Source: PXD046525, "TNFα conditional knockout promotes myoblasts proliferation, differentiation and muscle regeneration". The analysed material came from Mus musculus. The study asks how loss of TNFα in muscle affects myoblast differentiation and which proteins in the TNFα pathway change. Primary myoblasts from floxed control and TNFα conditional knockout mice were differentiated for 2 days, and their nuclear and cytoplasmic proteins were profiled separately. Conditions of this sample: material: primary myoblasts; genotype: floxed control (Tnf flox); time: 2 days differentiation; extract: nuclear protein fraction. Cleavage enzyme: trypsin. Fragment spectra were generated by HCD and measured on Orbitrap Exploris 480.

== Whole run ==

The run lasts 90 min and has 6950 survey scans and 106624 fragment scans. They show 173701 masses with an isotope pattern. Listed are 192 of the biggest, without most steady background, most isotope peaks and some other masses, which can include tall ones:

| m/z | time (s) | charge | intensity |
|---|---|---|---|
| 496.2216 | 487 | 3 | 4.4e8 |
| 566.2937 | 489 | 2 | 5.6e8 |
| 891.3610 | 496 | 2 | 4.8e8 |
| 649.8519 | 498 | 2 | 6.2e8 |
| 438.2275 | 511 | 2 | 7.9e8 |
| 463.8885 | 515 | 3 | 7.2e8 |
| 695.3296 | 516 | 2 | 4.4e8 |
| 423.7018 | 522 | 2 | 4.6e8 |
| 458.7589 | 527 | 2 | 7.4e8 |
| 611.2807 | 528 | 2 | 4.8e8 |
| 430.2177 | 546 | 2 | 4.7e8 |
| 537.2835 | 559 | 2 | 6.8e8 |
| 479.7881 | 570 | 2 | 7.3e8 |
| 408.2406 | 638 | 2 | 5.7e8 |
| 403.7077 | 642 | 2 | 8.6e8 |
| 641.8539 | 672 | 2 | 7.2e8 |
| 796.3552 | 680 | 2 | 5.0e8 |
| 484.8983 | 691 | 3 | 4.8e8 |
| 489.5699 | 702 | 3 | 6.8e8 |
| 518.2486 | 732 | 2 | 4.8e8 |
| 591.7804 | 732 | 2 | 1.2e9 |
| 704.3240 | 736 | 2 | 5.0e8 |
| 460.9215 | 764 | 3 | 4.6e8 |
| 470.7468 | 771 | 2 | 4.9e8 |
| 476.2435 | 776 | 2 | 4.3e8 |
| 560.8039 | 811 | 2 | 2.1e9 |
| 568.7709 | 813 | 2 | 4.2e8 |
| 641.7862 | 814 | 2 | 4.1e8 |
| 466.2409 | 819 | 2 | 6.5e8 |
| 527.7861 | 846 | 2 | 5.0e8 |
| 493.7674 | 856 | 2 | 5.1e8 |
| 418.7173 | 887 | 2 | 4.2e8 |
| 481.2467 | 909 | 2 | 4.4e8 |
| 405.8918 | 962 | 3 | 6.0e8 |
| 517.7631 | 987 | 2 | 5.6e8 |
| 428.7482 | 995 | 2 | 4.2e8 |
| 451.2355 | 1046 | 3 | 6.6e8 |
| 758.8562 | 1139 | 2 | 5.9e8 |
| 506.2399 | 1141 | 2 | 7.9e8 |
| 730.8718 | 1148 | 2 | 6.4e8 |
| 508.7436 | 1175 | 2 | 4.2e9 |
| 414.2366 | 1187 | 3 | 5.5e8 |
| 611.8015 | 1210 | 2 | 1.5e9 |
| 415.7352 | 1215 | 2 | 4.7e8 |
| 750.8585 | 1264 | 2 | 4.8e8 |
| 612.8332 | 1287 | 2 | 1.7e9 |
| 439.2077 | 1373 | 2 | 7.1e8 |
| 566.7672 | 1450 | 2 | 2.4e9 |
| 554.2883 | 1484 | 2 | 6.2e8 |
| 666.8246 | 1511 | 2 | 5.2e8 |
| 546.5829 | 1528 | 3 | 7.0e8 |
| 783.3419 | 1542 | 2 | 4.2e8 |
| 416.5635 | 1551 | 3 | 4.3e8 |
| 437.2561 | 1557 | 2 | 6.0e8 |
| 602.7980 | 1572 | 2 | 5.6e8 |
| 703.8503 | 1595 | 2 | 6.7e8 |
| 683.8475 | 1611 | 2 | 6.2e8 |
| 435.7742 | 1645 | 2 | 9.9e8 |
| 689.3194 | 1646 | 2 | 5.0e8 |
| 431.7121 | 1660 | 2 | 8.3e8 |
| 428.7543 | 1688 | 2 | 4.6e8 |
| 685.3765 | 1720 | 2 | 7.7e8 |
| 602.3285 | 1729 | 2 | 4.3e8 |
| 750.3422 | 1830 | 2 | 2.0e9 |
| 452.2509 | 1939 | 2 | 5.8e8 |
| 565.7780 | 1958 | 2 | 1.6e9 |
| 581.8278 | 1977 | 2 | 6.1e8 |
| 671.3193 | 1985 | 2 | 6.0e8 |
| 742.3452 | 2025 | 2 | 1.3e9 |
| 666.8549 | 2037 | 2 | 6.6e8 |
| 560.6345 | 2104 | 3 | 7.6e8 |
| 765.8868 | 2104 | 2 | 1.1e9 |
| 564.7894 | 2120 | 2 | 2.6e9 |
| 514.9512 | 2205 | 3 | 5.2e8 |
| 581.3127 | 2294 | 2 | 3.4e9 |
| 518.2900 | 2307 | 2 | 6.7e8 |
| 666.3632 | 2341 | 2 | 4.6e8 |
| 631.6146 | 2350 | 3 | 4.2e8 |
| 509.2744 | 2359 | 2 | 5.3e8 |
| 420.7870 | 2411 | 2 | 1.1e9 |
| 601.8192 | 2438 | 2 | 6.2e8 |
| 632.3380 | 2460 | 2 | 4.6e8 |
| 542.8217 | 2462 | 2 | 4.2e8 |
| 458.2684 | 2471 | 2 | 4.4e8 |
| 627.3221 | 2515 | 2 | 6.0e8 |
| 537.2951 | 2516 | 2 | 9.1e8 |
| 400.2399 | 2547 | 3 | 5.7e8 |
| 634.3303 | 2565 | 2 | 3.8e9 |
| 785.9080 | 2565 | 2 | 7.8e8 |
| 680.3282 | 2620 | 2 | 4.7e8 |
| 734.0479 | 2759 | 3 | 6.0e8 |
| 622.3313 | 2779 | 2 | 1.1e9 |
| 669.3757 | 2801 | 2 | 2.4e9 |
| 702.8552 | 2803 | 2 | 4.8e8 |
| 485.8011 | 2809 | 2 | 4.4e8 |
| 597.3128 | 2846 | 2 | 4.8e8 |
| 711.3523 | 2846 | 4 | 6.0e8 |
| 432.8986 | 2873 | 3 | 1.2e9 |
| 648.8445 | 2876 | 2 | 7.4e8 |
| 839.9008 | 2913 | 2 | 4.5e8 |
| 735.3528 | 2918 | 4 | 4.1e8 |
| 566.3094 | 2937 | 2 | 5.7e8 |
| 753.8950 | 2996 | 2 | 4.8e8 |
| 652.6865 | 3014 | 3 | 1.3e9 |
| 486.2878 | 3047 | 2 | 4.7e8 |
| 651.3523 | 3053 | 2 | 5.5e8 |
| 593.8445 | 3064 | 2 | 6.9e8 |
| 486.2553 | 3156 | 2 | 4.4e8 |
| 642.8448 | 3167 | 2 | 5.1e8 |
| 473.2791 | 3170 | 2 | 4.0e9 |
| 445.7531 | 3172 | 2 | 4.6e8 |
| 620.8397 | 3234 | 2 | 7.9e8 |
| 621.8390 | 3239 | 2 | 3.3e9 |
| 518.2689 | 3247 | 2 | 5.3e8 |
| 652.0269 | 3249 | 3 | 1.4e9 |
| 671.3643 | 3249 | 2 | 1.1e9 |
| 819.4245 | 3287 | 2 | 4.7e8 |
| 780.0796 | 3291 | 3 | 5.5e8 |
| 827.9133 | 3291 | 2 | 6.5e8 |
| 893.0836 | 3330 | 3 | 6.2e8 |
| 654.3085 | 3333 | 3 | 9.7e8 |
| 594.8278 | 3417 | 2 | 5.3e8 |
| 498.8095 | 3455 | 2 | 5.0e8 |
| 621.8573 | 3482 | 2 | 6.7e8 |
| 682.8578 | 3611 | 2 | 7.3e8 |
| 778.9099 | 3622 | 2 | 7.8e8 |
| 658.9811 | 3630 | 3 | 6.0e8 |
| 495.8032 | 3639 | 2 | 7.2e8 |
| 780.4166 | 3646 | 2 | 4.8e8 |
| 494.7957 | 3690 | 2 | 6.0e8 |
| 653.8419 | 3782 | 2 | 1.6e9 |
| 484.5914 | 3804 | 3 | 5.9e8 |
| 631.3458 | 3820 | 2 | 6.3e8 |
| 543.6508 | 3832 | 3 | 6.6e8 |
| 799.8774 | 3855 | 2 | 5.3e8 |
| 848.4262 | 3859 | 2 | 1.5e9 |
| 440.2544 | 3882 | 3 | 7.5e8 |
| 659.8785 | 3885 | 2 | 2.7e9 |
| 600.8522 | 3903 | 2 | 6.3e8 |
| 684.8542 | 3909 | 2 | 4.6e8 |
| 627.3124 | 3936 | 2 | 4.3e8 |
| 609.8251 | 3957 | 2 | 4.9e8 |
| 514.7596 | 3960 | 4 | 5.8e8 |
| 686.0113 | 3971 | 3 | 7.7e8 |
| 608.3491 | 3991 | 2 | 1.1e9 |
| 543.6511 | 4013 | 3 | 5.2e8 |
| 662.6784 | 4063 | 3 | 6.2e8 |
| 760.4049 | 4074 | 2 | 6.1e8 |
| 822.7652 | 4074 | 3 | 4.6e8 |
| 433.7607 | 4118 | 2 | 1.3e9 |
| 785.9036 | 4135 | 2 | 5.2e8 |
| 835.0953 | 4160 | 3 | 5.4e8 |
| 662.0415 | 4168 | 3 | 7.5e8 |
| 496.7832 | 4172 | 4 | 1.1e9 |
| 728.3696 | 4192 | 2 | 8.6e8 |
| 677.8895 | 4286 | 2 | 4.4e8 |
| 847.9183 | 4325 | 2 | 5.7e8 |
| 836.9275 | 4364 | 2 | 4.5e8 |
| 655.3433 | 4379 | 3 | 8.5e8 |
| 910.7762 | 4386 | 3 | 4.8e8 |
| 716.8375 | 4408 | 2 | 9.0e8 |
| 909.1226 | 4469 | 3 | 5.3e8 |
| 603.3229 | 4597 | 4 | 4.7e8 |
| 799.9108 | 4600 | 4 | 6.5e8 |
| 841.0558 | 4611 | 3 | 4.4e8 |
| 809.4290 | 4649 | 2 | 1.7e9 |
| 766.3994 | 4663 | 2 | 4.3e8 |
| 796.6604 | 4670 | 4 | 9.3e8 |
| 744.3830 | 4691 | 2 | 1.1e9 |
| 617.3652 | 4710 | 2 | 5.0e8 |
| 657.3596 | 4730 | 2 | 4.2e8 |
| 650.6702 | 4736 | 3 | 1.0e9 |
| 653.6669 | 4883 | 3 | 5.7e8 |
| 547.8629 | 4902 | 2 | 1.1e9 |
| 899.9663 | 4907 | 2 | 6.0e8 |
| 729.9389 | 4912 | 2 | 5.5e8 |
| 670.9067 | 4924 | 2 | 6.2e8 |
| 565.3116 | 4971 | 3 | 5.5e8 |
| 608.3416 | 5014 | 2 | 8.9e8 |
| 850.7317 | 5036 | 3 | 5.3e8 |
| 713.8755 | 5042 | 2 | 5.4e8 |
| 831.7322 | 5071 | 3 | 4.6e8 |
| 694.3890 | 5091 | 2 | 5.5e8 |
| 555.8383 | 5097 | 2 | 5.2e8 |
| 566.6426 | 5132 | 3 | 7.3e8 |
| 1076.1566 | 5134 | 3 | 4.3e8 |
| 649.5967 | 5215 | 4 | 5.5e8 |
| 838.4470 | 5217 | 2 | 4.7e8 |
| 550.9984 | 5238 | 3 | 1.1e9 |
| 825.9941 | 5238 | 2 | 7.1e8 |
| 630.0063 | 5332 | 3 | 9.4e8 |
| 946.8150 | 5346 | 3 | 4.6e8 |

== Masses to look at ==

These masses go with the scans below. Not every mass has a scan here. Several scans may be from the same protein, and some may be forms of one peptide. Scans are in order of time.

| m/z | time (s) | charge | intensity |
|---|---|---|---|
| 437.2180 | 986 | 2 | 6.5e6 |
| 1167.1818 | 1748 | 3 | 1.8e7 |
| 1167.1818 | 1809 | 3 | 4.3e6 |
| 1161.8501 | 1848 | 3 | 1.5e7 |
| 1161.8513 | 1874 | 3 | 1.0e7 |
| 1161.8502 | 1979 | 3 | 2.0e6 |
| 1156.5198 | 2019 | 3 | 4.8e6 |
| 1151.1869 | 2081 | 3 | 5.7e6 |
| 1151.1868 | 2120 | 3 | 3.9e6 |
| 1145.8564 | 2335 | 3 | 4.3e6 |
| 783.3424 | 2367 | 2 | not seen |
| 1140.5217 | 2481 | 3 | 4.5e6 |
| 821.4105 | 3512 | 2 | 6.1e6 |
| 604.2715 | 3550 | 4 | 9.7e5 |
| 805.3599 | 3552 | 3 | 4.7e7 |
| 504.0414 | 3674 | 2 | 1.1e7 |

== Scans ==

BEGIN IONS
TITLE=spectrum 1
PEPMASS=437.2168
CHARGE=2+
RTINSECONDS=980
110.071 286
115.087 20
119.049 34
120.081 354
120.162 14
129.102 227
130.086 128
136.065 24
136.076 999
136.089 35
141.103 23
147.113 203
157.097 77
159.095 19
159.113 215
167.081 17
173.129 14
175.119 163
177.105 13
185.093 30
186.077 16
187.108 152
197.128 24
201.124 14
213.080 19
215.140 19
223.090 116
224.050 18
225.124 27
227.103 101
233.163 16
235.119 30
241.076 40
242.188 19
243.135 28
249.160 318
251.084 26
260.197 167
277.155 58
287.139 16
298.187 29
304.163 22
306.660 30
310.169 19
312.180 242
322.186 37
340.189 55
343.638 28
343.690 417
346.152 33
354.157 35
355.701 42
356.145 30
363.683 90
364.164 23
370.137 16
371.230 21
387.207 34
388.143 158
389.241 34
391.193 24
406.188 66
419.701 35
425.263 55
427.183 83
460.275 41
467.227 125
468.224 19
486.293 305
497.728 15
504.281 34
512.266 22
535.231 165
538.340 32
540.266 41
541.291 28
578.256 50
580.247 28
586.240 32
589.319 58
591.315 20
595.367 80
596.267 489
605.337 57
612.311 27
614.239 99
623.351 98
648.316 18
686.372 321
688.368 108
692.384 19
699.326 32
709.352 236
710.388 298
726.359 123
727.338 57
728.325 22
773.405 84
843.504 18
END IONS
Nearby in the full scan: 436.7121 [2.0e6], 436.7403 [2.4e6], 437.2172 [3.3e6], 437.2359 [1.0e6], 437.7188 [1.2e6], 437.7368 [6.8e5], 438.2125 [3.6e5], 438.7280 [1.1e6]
Putative peptide: FCHPELK
Reliability: confident
From: Collagen alpha-1(III) chain (Col3a1, P08121)
Explained peaks: y(1) +K = 147.113; y(2) +L = 260.197; y(3) +E = 389.241; y(4) +P = 486.293; y(5) +H = 623.351; y(5)^2+ = 312.180; y(6) +C = 726.359; y(6)^2+ = 363.683; b(2) +FC = 251.084; b(3) +H = 388.143; b(5) +PE = 614.239; b(6)^2+ +L = 364.164; y(1)-H2O = 129.102; y(1)-NH3 = 130.086; y(2)-H2O = 242.188; y(3)-H2O = 371.230; y(5)-H2O = 605.337; b(3)-H2O = 370.137; a(2) = 223.090; a(5) = 586.240; int PEL = 340.189; H immonium = 110.071; F immonium = 120.081

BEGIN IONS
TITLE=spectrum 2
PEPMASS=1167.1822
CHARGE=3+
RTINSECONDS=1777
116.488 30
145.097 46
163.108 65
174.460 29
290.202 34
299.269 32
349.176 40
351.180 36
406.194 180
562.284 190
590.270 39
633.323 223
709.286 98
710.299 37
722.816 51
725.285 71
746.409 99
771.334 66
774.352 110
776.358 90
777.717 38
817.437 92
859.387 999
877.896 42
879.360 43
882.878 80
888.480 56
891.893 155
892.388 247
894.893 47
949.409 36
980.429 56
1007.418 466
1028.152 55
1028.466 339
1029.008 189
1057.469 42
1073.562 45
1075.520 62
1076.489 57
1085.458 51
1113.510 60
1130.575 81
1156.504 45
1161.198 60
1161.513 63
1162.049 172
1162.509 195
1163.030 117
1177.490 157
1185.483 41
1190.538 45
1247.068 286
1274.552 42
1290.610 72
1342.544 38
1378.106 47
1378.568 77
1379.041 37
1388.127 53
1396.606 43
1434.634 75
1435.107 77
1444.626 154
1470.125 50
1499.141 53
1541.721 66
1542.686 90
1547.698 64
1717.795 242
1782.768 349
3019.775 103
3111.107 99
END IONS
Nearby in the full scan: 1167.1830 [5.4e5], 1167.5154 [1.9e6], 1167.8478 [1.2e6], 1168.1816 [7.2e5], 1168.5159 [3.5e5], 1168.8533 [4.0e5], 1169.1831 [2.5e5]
Putative peptide: unidentified

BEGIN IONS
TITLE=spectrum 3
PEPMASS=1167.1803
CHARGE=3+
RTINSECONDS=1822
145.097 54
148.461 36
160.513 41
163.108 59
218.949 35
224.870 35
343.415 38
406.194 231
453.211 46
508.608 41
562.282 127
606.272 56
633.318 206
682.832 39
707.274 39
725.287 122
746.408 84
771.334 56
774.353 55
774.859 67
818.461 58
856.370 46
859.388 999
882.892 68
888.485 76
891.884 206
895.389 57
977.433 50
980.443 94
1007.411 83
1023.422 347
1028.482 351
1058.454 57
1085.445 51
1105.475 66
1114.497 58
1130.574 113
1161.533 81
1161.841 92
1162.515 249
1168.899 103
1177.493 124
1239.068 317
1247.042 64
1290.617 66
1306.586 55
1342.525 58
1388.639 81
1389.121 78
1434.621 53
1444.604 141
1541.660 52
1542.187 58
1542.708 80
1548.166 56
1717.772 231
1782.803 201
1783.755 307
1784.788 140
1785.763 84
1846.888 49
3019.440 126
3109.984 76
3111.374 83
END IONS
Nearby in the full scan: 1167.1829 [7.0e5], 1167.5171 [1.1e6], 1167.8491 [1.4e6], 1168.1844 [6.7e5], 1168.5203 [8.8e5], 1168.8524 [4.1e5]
Putative peptide: no reliable match

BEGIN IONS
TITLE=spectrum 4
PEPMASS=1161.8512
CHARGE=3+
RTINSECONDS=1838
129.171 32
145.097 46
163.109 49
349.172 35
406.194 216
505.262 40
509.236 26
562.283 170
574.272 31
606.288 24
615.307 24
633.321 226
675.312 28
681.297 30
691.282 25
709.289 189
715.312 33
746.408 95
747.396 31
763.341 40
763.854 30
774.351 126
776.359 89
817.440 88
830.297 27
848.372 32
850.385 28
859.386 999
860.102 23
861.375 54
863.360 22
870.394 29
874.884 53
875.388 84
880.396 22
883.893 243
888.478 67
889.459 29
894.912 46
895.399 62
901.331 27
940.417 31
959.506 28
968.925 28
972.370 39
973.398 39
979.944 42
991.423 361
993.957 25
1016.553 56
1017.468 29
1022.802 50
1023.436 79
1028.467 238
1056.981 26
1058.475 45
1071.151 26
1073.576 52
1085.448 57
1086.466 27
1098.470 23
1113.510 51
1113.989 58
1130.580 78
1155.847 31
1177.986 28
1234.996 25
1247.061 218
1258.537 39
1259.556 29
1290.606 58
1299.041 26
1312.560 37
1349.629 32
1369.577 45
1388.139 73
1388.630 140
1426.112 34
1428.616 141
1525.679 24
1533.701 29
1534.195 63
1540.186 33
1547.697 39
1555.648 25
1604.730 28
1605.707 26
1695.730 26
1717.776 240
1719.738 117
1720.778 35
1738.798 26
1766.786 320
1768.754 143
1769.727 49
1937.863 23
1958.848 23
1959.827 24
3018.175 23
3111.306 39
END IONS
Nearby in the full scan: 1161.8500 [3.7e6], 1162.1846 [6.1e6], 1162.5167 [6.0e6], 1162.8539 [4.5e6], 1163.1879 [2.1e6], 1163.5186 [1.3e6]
Putative peptide: no reliable match

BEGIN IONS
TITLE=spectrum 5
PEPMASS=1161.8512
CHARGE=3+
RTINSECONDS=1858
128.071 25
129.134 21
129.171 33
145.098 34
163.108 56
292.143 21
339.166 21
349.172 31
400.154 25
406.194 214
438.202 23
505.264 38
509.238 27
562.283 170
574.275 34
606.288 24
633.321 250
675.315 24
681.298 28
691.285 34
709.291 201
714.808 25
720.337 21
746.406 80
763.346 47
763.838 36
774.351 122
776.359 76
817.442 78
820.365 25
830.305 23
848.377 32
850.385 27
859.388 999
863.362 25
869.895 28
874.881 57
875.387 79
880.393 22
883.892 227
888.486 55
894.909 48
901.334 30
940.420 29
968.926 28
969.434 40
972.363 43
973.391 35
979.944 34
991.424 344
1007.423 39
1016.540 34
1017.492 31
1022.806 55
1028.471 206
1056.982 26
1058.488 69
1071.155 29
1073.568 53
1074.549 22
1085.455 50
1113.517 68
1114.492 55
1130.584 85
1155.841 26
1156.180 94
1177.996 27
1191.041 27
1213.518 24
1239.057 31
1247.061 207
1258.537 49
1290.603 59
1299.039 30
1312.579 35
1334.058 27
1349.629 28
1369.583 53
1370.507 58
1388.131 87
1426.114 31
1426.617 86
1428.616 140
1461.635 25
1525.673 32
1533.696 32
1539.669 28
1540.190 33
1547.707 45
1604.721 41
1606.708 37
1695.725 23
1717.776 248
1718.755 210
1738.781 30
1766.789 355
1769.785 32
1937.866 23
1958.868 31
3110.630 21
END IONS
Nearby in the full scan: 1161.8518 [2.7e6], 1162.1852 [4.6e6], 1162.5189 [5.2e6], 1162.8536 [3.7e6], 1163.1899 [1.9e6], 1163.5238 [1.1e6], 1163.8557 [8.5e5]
Putative peptide: unknown

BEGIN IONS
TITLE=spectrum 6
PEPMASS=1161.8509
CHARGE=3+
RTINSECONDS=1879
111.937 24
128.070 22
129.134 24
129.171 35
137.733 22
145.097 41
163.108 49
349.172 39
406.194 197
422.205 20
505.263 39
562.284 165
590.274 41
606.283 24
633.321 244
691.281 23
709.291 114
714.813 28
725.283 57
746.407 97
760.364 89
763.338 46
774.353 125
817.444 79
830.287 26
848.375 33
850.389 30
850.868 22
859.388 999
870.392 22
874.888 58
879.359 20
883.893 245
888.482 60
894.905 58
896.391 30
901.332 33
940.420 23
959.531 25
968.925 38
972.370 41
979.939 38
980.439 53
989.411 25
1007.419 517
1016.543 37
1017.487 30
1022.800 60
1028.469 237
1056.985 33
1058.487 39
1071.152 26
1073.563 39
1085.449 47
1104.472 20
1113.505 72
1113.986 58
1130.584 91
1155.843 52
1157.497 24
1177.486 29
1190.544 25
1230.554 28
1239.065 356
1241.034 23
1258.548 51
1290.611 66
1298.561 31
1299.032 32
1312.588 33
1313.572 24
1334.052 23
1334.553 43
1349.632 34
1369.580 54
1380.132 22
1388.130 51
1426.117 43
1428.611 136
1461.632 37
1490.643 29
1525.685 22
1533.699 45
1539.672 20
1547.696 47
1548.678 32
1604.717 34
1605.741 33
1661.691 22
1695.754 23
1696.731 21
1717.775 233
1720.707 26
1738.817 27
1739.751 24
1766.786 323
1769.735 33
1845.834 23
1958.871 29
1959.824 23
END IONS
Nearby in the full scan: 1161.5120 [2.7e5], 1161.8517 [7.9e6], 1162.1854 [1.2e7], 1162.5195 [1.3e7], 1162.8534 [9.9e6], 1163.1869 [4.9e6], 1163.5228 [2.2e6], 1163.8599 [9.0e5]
Putative peptide: no confident match

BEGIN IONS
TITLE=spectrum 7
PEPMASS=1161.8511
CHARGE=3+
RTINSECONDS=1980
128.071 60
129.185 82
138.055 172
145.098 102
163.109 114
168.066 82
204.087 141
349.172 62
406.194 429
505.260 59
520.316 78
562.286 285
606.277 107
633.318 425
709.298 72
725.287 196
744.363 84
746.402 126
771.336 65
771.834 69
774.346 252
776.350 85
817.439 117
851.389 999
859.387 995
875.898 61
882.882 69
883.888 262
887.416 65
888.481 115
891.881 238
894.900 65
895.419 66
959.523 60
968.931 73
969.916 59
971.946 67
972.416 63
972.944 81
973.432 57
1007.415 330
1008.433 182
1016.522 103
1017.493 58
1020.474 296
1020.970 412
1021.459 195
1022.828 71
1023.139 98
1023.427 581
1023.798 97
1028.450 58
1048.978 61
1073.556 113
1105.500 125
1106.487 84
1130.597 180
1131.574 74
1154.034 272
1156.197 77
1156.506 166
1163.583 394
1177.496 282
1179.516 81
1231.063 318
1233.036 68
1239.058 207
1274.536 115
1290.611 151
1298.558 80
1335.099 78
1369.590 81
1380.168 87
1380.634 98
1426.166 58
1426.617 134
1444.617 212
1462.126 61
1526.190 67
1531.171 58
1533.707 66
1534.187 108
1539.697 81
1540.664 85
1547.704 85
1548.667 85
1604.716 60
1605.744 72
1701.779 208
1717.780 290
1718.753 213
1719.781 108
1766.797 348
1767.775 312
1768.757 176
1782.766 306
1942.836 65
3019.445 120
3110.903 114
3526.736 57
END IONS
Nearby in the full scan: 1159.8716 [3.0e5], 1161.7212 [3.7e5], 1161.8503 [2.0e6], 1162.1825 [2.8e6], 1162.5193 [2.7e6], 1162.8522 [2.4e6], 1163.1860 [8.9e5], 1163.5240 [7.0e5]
Putative peptide: unknown

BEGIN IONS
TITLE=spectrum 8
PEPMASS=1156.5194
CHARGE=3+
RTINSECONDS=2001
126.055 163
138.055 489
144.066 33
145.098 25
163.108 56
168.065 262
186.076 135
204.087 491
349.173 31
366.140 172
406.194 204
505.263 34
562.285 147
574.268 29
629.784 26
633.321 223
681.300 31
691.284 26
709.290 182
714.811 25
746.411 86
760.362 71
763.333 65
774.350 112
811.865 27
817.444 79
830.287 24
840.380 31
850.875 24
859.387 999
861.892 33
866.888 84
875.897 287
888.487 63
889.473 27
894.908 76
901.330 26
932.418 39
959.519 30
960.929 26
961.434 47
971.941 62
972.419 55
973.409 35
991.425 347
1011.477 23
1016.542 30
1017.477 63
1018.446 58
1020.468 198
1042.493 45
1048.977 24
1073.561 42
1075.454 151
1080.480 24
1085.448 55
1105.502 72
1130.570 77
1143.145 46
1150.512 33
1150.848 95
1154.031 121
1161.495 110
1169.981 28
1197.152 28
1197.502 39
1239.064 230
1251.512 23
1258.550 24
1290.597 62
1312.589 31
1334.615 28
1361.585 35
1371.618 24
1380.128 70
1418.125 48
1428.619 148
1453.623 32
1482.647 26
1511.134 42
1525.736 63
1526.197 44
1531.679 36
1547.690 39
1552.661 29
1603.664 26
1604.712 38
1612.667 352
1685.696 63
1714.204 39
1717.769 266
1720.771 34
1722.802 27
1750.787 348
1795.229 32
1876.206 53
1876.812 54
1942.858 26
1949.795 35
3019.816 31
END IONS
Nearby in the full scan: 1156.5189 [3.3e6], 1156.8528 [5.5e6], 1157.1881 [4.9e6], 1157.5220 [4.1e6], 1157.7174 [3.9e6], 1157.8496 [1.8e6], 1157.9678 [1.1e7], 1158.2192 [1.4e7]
Putative peptide: no confident match

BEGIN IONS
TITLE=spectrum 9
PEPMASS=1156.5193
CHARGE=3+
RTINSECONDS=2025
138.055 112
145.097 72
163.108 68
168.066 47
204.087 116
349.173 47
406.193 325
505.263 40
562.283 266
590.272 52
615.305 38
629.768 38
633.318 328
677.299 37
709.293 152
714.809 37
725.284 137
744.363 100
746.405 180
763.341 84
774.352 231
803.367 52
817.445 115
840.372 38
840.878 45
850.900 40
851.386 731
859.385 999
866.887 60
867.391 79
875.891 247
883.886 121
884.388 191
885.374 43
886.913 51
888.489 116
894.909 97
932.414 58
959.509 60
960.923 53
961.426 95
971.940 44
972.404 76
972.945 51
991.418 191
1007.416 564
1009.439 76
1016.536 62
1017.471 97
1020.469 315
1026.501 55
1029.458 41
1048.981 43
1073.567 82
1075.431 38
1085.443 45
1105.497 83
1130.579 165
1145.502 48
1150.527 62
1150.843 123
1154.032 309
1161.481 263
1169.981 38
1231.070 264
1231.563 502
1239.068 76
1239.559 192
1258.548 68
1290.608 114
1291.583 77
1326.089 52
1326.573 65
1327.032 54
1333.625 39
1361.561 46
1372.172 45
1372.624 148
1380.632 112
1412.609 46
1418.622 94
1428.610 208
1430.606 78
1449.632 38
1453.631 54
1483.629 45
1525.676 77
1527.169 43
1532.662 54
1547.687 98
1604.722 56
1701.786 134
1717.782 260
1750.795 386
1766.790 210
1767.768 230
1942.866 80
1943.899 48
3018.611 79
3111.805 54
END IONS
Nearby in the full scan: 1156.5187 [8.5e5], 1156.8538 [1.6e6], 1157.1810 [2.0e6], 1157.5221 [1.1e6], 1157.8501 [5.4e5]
Putative peptide: unidentified

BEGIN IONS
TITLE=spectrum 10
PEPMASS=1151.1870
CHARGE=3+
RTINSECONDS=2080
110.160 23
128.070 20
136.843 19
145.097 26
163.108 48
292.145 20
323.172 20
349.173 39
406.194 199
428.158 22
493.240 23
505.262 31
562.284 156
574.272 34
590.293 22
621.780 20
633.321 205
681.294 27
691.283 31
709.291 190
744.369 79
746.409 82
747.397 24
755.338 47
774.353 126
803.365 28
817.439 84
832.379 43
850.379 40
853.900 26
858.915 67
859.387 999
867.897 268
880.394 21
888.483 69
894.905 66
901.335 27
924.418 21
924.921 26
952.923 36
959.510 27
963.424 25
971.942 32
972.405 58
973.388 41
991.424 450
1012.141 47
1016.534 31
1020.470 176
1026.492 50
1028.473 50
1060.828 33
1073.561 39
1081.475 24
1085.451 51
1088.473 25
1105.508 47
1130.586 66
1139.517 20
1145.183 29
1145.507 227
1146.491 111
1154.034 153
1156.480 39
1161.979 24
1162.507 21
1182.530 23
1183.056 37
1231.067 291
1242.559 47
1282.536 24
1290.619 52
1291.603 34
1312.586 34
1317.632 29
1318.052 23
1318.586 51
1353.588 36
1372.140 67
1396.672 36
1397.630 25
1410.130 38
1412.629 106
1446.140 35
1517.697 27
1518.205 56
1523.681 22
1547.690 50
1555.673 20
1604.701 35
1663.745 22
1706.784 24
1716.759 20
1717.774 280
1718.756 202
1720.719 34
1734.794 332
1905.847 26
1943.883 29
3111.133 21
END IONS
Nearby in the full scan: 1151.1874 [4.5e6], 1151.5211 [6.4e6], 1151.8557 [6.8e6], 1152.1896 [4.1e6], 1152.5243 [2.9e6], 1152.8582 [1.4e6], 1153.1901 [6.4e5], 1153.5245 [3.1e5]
Putative peptide: unidentified

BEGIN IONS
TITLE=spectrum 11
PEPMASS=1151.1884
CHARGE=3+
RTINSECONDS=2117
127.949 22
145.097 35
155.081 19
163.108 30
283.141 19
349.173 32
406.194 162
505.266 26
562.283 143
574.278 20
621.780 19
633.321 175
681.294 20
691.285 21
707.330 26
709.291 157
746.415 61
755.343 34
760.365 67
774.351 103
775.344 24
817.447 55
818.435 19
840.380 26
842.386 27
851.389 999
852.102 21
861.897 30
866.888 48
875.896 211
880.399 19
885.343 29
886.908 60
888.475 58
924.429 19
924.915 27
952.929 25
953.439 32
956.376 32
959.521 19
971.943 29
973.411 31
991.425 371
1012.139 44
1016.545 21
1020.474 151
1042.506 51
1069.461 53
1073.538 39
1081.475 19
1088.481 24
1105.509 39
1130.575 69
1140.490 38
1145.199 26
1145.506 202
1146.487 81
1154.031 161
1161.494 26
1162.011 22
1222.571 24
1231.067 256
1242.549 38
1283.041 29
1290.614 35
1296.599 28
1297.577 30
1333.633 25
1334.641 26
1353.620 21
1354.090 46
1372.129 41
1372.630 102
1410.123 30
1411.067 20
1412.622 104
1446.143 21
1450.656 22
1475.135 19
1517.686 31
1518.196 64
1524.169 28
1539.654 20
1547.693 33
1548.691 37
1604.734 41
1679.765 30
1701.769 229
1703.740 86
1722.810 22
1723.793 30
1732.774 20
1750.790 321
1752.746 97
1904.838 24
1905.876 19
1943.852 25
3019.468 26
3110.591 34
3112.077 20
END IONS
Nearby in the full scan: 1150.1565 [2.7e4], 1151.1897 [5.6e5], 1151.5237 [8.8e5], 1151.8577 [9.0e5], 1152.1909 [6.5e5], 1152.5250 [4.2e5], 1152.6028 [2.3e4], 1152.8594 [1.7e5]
Putative peptide: unknown

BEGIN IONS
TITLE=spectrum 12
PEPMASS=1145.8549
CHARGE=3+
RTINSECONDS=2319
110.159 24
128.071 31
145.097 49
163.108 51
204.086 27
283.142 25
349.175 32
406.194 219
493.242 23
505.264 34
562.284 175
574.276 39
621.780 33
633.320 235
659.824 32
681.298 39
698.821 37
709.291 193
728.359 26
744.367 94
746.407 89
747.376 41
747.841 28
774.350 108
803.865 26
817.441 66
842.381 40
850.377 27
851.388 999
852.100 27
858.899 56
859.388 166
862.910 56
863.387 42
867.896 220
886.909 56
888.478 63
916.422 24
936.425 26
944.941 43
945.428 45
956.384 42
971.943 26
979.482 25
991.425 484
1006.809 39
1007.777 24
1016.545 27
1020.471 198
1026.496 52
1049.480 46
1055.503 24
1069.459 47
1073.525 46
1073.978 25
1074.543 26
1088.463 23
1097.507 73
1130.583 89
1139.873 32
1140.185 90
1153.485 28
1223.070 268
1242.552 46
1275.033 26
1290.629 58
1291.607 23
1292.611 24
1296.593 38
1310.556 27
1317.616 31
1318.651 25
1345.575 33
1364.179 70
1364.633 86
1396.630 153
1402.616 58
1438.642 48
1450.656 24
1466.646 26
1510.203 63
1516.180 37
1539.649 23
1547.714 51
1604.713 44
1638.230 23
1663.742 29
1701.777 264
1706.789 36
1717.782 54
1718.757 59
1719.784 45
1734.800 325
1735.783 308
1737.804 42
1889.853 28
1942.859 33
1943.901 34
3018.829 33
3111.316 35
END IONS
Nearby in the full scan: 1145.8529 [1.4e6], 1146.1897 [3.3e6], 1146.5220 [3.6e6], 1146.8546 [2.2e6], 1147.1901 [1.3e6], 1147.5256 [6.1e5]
Putative peptide: not identified

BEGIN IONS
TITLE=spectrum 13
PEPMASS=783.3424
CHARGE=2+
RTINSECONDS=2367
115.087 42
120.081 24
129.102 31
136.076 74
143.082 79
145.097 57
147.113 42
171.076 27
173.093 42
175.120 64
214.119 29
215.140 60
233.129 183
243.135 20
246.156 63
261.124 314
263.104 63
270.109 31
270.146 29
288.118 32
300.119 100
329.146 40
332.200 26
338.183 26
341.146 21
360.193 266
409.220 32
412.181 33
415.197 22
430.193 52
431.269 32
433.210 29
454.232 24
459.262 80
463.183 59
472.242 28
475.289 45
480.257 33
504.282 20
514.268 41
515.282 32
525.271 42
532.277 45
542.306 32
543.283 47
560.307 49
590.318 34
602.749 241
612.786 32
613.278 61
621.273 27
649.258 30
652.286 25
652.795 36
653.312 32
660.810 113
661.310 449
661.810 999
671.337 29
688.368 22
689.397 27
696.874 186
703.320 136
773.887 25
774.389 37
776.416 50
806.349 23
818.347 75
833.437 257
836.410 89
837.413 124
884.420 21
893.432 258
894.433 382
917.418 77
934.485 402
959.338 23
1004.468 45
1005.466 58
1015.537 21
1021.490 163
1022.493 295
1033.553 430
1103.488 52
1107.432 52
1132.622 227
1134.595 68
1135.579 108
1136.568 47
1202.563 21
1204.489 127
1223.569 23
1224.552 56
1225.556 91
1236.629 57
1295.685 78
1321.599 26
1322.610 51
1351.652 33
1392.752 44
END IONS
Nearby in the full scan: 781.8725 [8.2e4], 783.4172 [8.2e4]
Putative peptide: (+26)-SGEYWVDPNQGC(cam)K
Reliability: possible
From: Collagen alpha-1(III) chain (Col3a1, P08121), if the peptide is right
Explained peaks: y(1) +K = 147.113; y(6) = 703.320; y(7) +D = 818.347; y(8) +V = 917.418; y(9) +W = 1103.488; b(2) +(+26)-SG = 171.076; b(3) +E = 300.119; b(4) +Y = 463.183; b(5) +W = 649.258; y(1)-H2O = 129.102; a(2) = 143.082; Y immonium = 136.076

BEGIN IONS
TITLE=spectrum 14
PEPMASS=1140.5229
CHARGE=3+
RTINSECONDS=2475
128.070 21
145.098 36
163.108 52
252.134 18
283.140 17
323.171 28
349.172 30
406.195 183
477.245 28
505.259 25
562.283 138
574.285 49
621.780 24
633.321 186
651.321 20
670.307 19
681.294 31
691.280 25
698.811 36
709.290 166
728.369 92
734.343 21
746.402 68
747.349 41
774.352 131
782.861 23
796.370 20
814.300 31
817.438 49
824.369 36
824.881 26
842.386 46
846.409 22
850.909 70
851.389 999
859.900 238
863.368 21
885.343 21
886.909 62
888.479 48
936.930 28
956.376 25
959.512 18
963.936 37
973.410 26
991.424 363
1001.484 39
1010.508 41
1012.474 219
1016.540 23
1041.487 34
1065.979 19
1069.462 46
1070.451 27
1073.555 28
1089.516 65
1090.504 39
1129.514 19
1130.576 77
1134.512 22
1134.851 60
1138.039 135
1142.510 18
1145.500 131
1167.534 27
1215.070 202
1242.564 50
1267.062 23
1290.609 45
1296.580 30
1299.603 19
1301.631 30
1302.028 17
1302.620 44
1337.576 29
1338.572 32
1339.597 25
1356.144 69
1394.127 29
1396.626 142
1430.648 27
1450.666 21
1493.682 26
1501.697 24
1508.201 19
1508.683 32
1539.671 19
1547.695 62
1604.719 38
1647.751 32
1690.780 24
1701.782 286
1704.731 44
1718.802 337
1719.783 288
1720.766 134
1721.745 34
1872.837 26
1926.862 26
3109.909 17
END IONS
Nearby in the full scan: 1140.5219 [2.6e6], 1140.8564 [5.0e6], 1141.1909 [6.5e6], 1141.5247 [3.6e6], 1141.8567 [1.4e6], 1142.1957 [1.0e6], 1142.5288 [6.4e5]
Putative peptide: no confident match

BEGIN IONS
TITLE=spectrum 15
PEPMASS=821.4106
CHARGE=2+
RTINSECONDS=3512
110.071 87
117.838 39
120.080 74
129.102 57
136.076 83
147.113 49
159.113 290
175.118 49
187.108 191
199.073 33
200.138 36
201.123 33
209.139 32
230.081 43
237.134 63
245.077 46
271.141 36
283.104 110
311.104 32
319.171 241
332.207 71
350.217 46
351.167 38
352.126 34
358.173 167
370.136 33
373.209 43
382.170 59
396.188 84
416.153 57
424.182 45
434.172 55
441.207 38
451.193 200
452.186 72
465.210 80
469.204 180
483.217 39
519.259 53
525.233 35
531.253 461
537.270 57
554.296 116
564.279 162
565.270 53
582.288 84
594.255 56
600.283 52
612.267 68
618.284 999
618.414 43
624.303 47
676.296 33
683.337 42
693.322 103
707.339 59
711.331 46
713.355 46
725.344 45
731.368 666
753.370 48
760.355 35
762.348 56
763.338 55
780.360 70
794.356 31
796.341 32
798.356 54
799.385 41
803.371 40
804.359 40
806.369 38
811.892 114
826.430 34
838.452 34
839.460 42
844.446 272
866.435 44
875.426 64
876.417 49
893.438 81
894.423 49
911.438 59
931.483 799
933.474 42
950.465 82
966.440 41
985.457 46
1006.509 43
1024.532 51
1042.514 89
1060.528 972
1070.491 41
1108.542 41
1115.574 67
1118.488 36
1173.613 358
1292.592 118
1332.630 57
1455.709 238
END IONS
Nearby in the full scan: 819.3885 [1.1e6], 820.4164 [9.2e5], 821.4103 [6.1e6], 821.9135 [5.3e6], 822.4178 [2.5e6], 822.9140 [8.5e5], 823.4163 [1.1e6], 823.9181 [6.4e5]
Putative peptide: SVNGQ(-nh3)IESLISPDGSR
Reliability: likely
Other contenders: SVN(-nh3)GQIESLISPDGSR - unlikely
Too few site-determining ions to place the modification firmly.
From: Collagen alpha-1(III) chain (Col3a1, P08121), if the peptide is right
Explained peaks (best match): y(1) +R = 175.118; y(3) +GS = 319.171; y(5) +PD = 531.253; y(6) +S = 618.284; y(7) +I = 731.368; y(8) +L = 844.446; y(9) +S = 931.483; y(10) +E = 1060.528; y(11) +I = 1173.613; y(14) +NGQ(-nh3) = 1455.709; b(2) +SV = 187.108; b(4) +NG = 358.173; b(5) +Q(-nh3) = 469.204; b(6) +I = 582.288; b(7) +E = 711.331; b(8) +S = 798.356; b(9) +L = 911.438; b(10) +I = 1024.532; y(7)-H2O = 713.355; y(10)-H2O = 1042.514; b(5)-H2O = 451.193; b(6)-H2O = 564.279; b(7)-H2O = 693.322; b(8)-H2O = 780.360; b(9)-H2O = 893.438; b(9)-NH3 = 894.423; a(2) = 159.113; a(5) = 441.207; a(6) = 554.296; a(7) = 683.337; int SL = 201.123; int VNG = 271.141; int NGQ(-nh3) = 283.104; int VNGQ(-nh3) = 382.170; int NGQ(-nh3)I = 396.188

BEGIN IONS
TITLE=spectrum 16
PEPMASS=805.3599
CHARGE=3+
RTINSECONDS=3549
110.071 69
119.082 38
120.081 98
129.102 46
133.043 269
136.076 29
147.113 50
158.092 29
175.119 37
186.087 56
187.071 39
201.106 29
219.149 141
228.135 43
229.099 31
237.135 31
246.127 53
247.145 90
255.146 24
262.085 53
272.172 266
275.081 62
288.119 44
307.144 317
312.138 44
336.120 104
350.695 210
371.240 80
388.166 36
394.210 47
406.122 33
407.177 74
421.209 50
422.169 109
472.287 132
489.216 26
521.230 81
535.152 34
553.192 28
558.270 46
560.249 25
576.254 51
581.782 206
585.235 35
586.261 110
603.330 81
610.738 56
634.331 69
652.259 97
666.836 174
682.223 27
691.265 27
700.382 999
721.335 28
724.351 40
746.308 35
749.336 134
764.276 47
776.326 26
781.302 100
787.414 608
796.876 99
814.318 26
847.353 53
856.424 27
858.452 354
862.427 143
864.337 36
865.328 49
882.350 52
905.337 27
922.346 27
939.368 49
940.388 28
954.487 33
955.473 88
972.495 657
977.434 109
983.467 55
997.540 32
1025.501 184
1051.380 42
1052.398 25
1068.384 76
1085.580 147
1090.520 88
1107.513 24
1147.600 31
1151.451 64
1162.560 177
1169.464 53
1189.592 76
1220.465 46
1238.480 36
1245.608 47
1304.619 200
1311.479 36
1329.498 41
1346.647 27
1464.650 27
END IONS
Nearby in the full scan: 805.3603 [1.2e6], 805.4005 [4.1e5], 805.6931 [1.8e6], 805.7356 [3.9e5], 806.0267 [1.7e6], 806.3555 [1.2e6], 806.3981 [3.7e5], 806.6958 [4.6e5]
Putative peptide: VFC(cam)NMETGETC(cam)INASPMTVPR
Reliability: confident
From: Collagen alpha-1(III) chain (Col3a1, P08121)
Explained peaks: y(1) +R = 175.119; y(2) +P = 272.172; y(3) +V = 371.240; y(4) +T = 472.287; y(5) +M = 603.330; y(6) +P = 700.382; y(6)^2+ = 350.695; y(7) +S = 787.414; y(7)^2+ = 394.210; y(8) +A = 858.452; y(9) +N = 972.495; y(10) +I = 1085.580; y(11) +C(cam) = 1245.608; y(12) +T = 1346.647; b(2) +VF = 247.145; b(3) +C(cam) = 407.177; b(5) +NM = 652.259; b(6) +E = 781.302; b(7) +T = 882.350; b(8) +G = 939.368; b(10) +ET = 1169.464; b(11) +C(cam) = 1329.498; y(1)-NH3 = 158.092; y(2)-NH3 = 255.146; y(4)-NH3^2+ = 228.135; y(9)-H2O = 954.487; y(9)-NH3 = 955.473; b(6)-NH3 = 764.276; b(7)-H2O = 864.337; b(7)-NH3 = 865.328; b(8)-NH3 = 922.346; b(9)-NH3 = 1051.380; b(10)-H2O = 1151.451; b(11)-H2O = 1311.479; a(2) = 219.149; int NA = 186.087; int GE = 187.071; int PM-CO = 201.106; int PM = 229.099; int TC(cam) = 262.085; int C(cam)N = 275.081; int ETG = 288.119; int C(cam)IN = 388.166; int C(cam)NM = 406.122; int TC(cam)IN = 489.216; int FC(cam)NM = 553.192; F immonium = 120.081; C(cam) immonium = 133.043
Probably mixed in: YDGIHYLDIVDC(cam)K (2+), giving y(1) = 147.113; y(2) = 307.144; b(3) = 336.120; y(3) = 422.169; b(5) = 586.261; b(8) = 977.434; y(8) = 1025.501; b(9) = 1090.520; y(9) = 1162.560; b(10) = 1189.592; b(11) = 1304.619; b(12) = 1464.650

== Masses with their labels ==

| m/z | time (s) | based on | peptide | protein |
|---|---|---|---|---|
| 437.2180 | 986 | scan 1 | FCHPELK | Col3a1 |
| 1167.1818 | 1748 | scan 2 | not assigned | - |
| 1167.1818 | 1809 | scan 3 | not assigned | - |
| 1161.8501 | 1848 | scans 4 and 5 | not assigned | - |
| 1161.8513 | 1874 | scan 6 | not assigned | - |
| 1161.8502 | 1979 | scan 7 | not assigned | - |
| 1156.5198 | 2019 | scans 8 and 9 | not assigned | - |
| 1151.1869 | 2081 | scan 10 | not assigned | - |
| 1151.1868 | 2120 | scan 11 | not assigned | - |
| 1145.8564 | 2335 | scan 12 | not assigned | - |
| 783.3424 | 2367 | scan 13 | (+26)-SGEYWVDPNQGC(cam)K (only a guess) | Col3a1, if the peptide is right |
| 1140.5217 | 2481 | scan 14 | not assigned | - |
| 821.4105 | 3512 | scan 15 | SVNGQ(-nh3)IESLISPDGSR (uncertain) | Col3a1, if the peptide is right |
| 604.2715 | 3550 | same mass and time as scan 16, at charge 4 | VFC(cam)NMETGETC(cam)INASPMTVPR | Col3a1 |
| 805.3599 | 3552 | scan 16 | VFC(cam)NMETGETC(cam)INASPMTVPR | Col3a1 |
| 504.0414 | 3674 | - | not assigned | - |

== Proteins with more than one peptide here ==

- Scans 1 and 16: 2 peptides of Collagen alpha-1(III) chain (Col3a1, P08121). These scans cover residues 1265-1271 and 1290-1310 of its 1464 residues. Scans 13 and 15 may belong here too.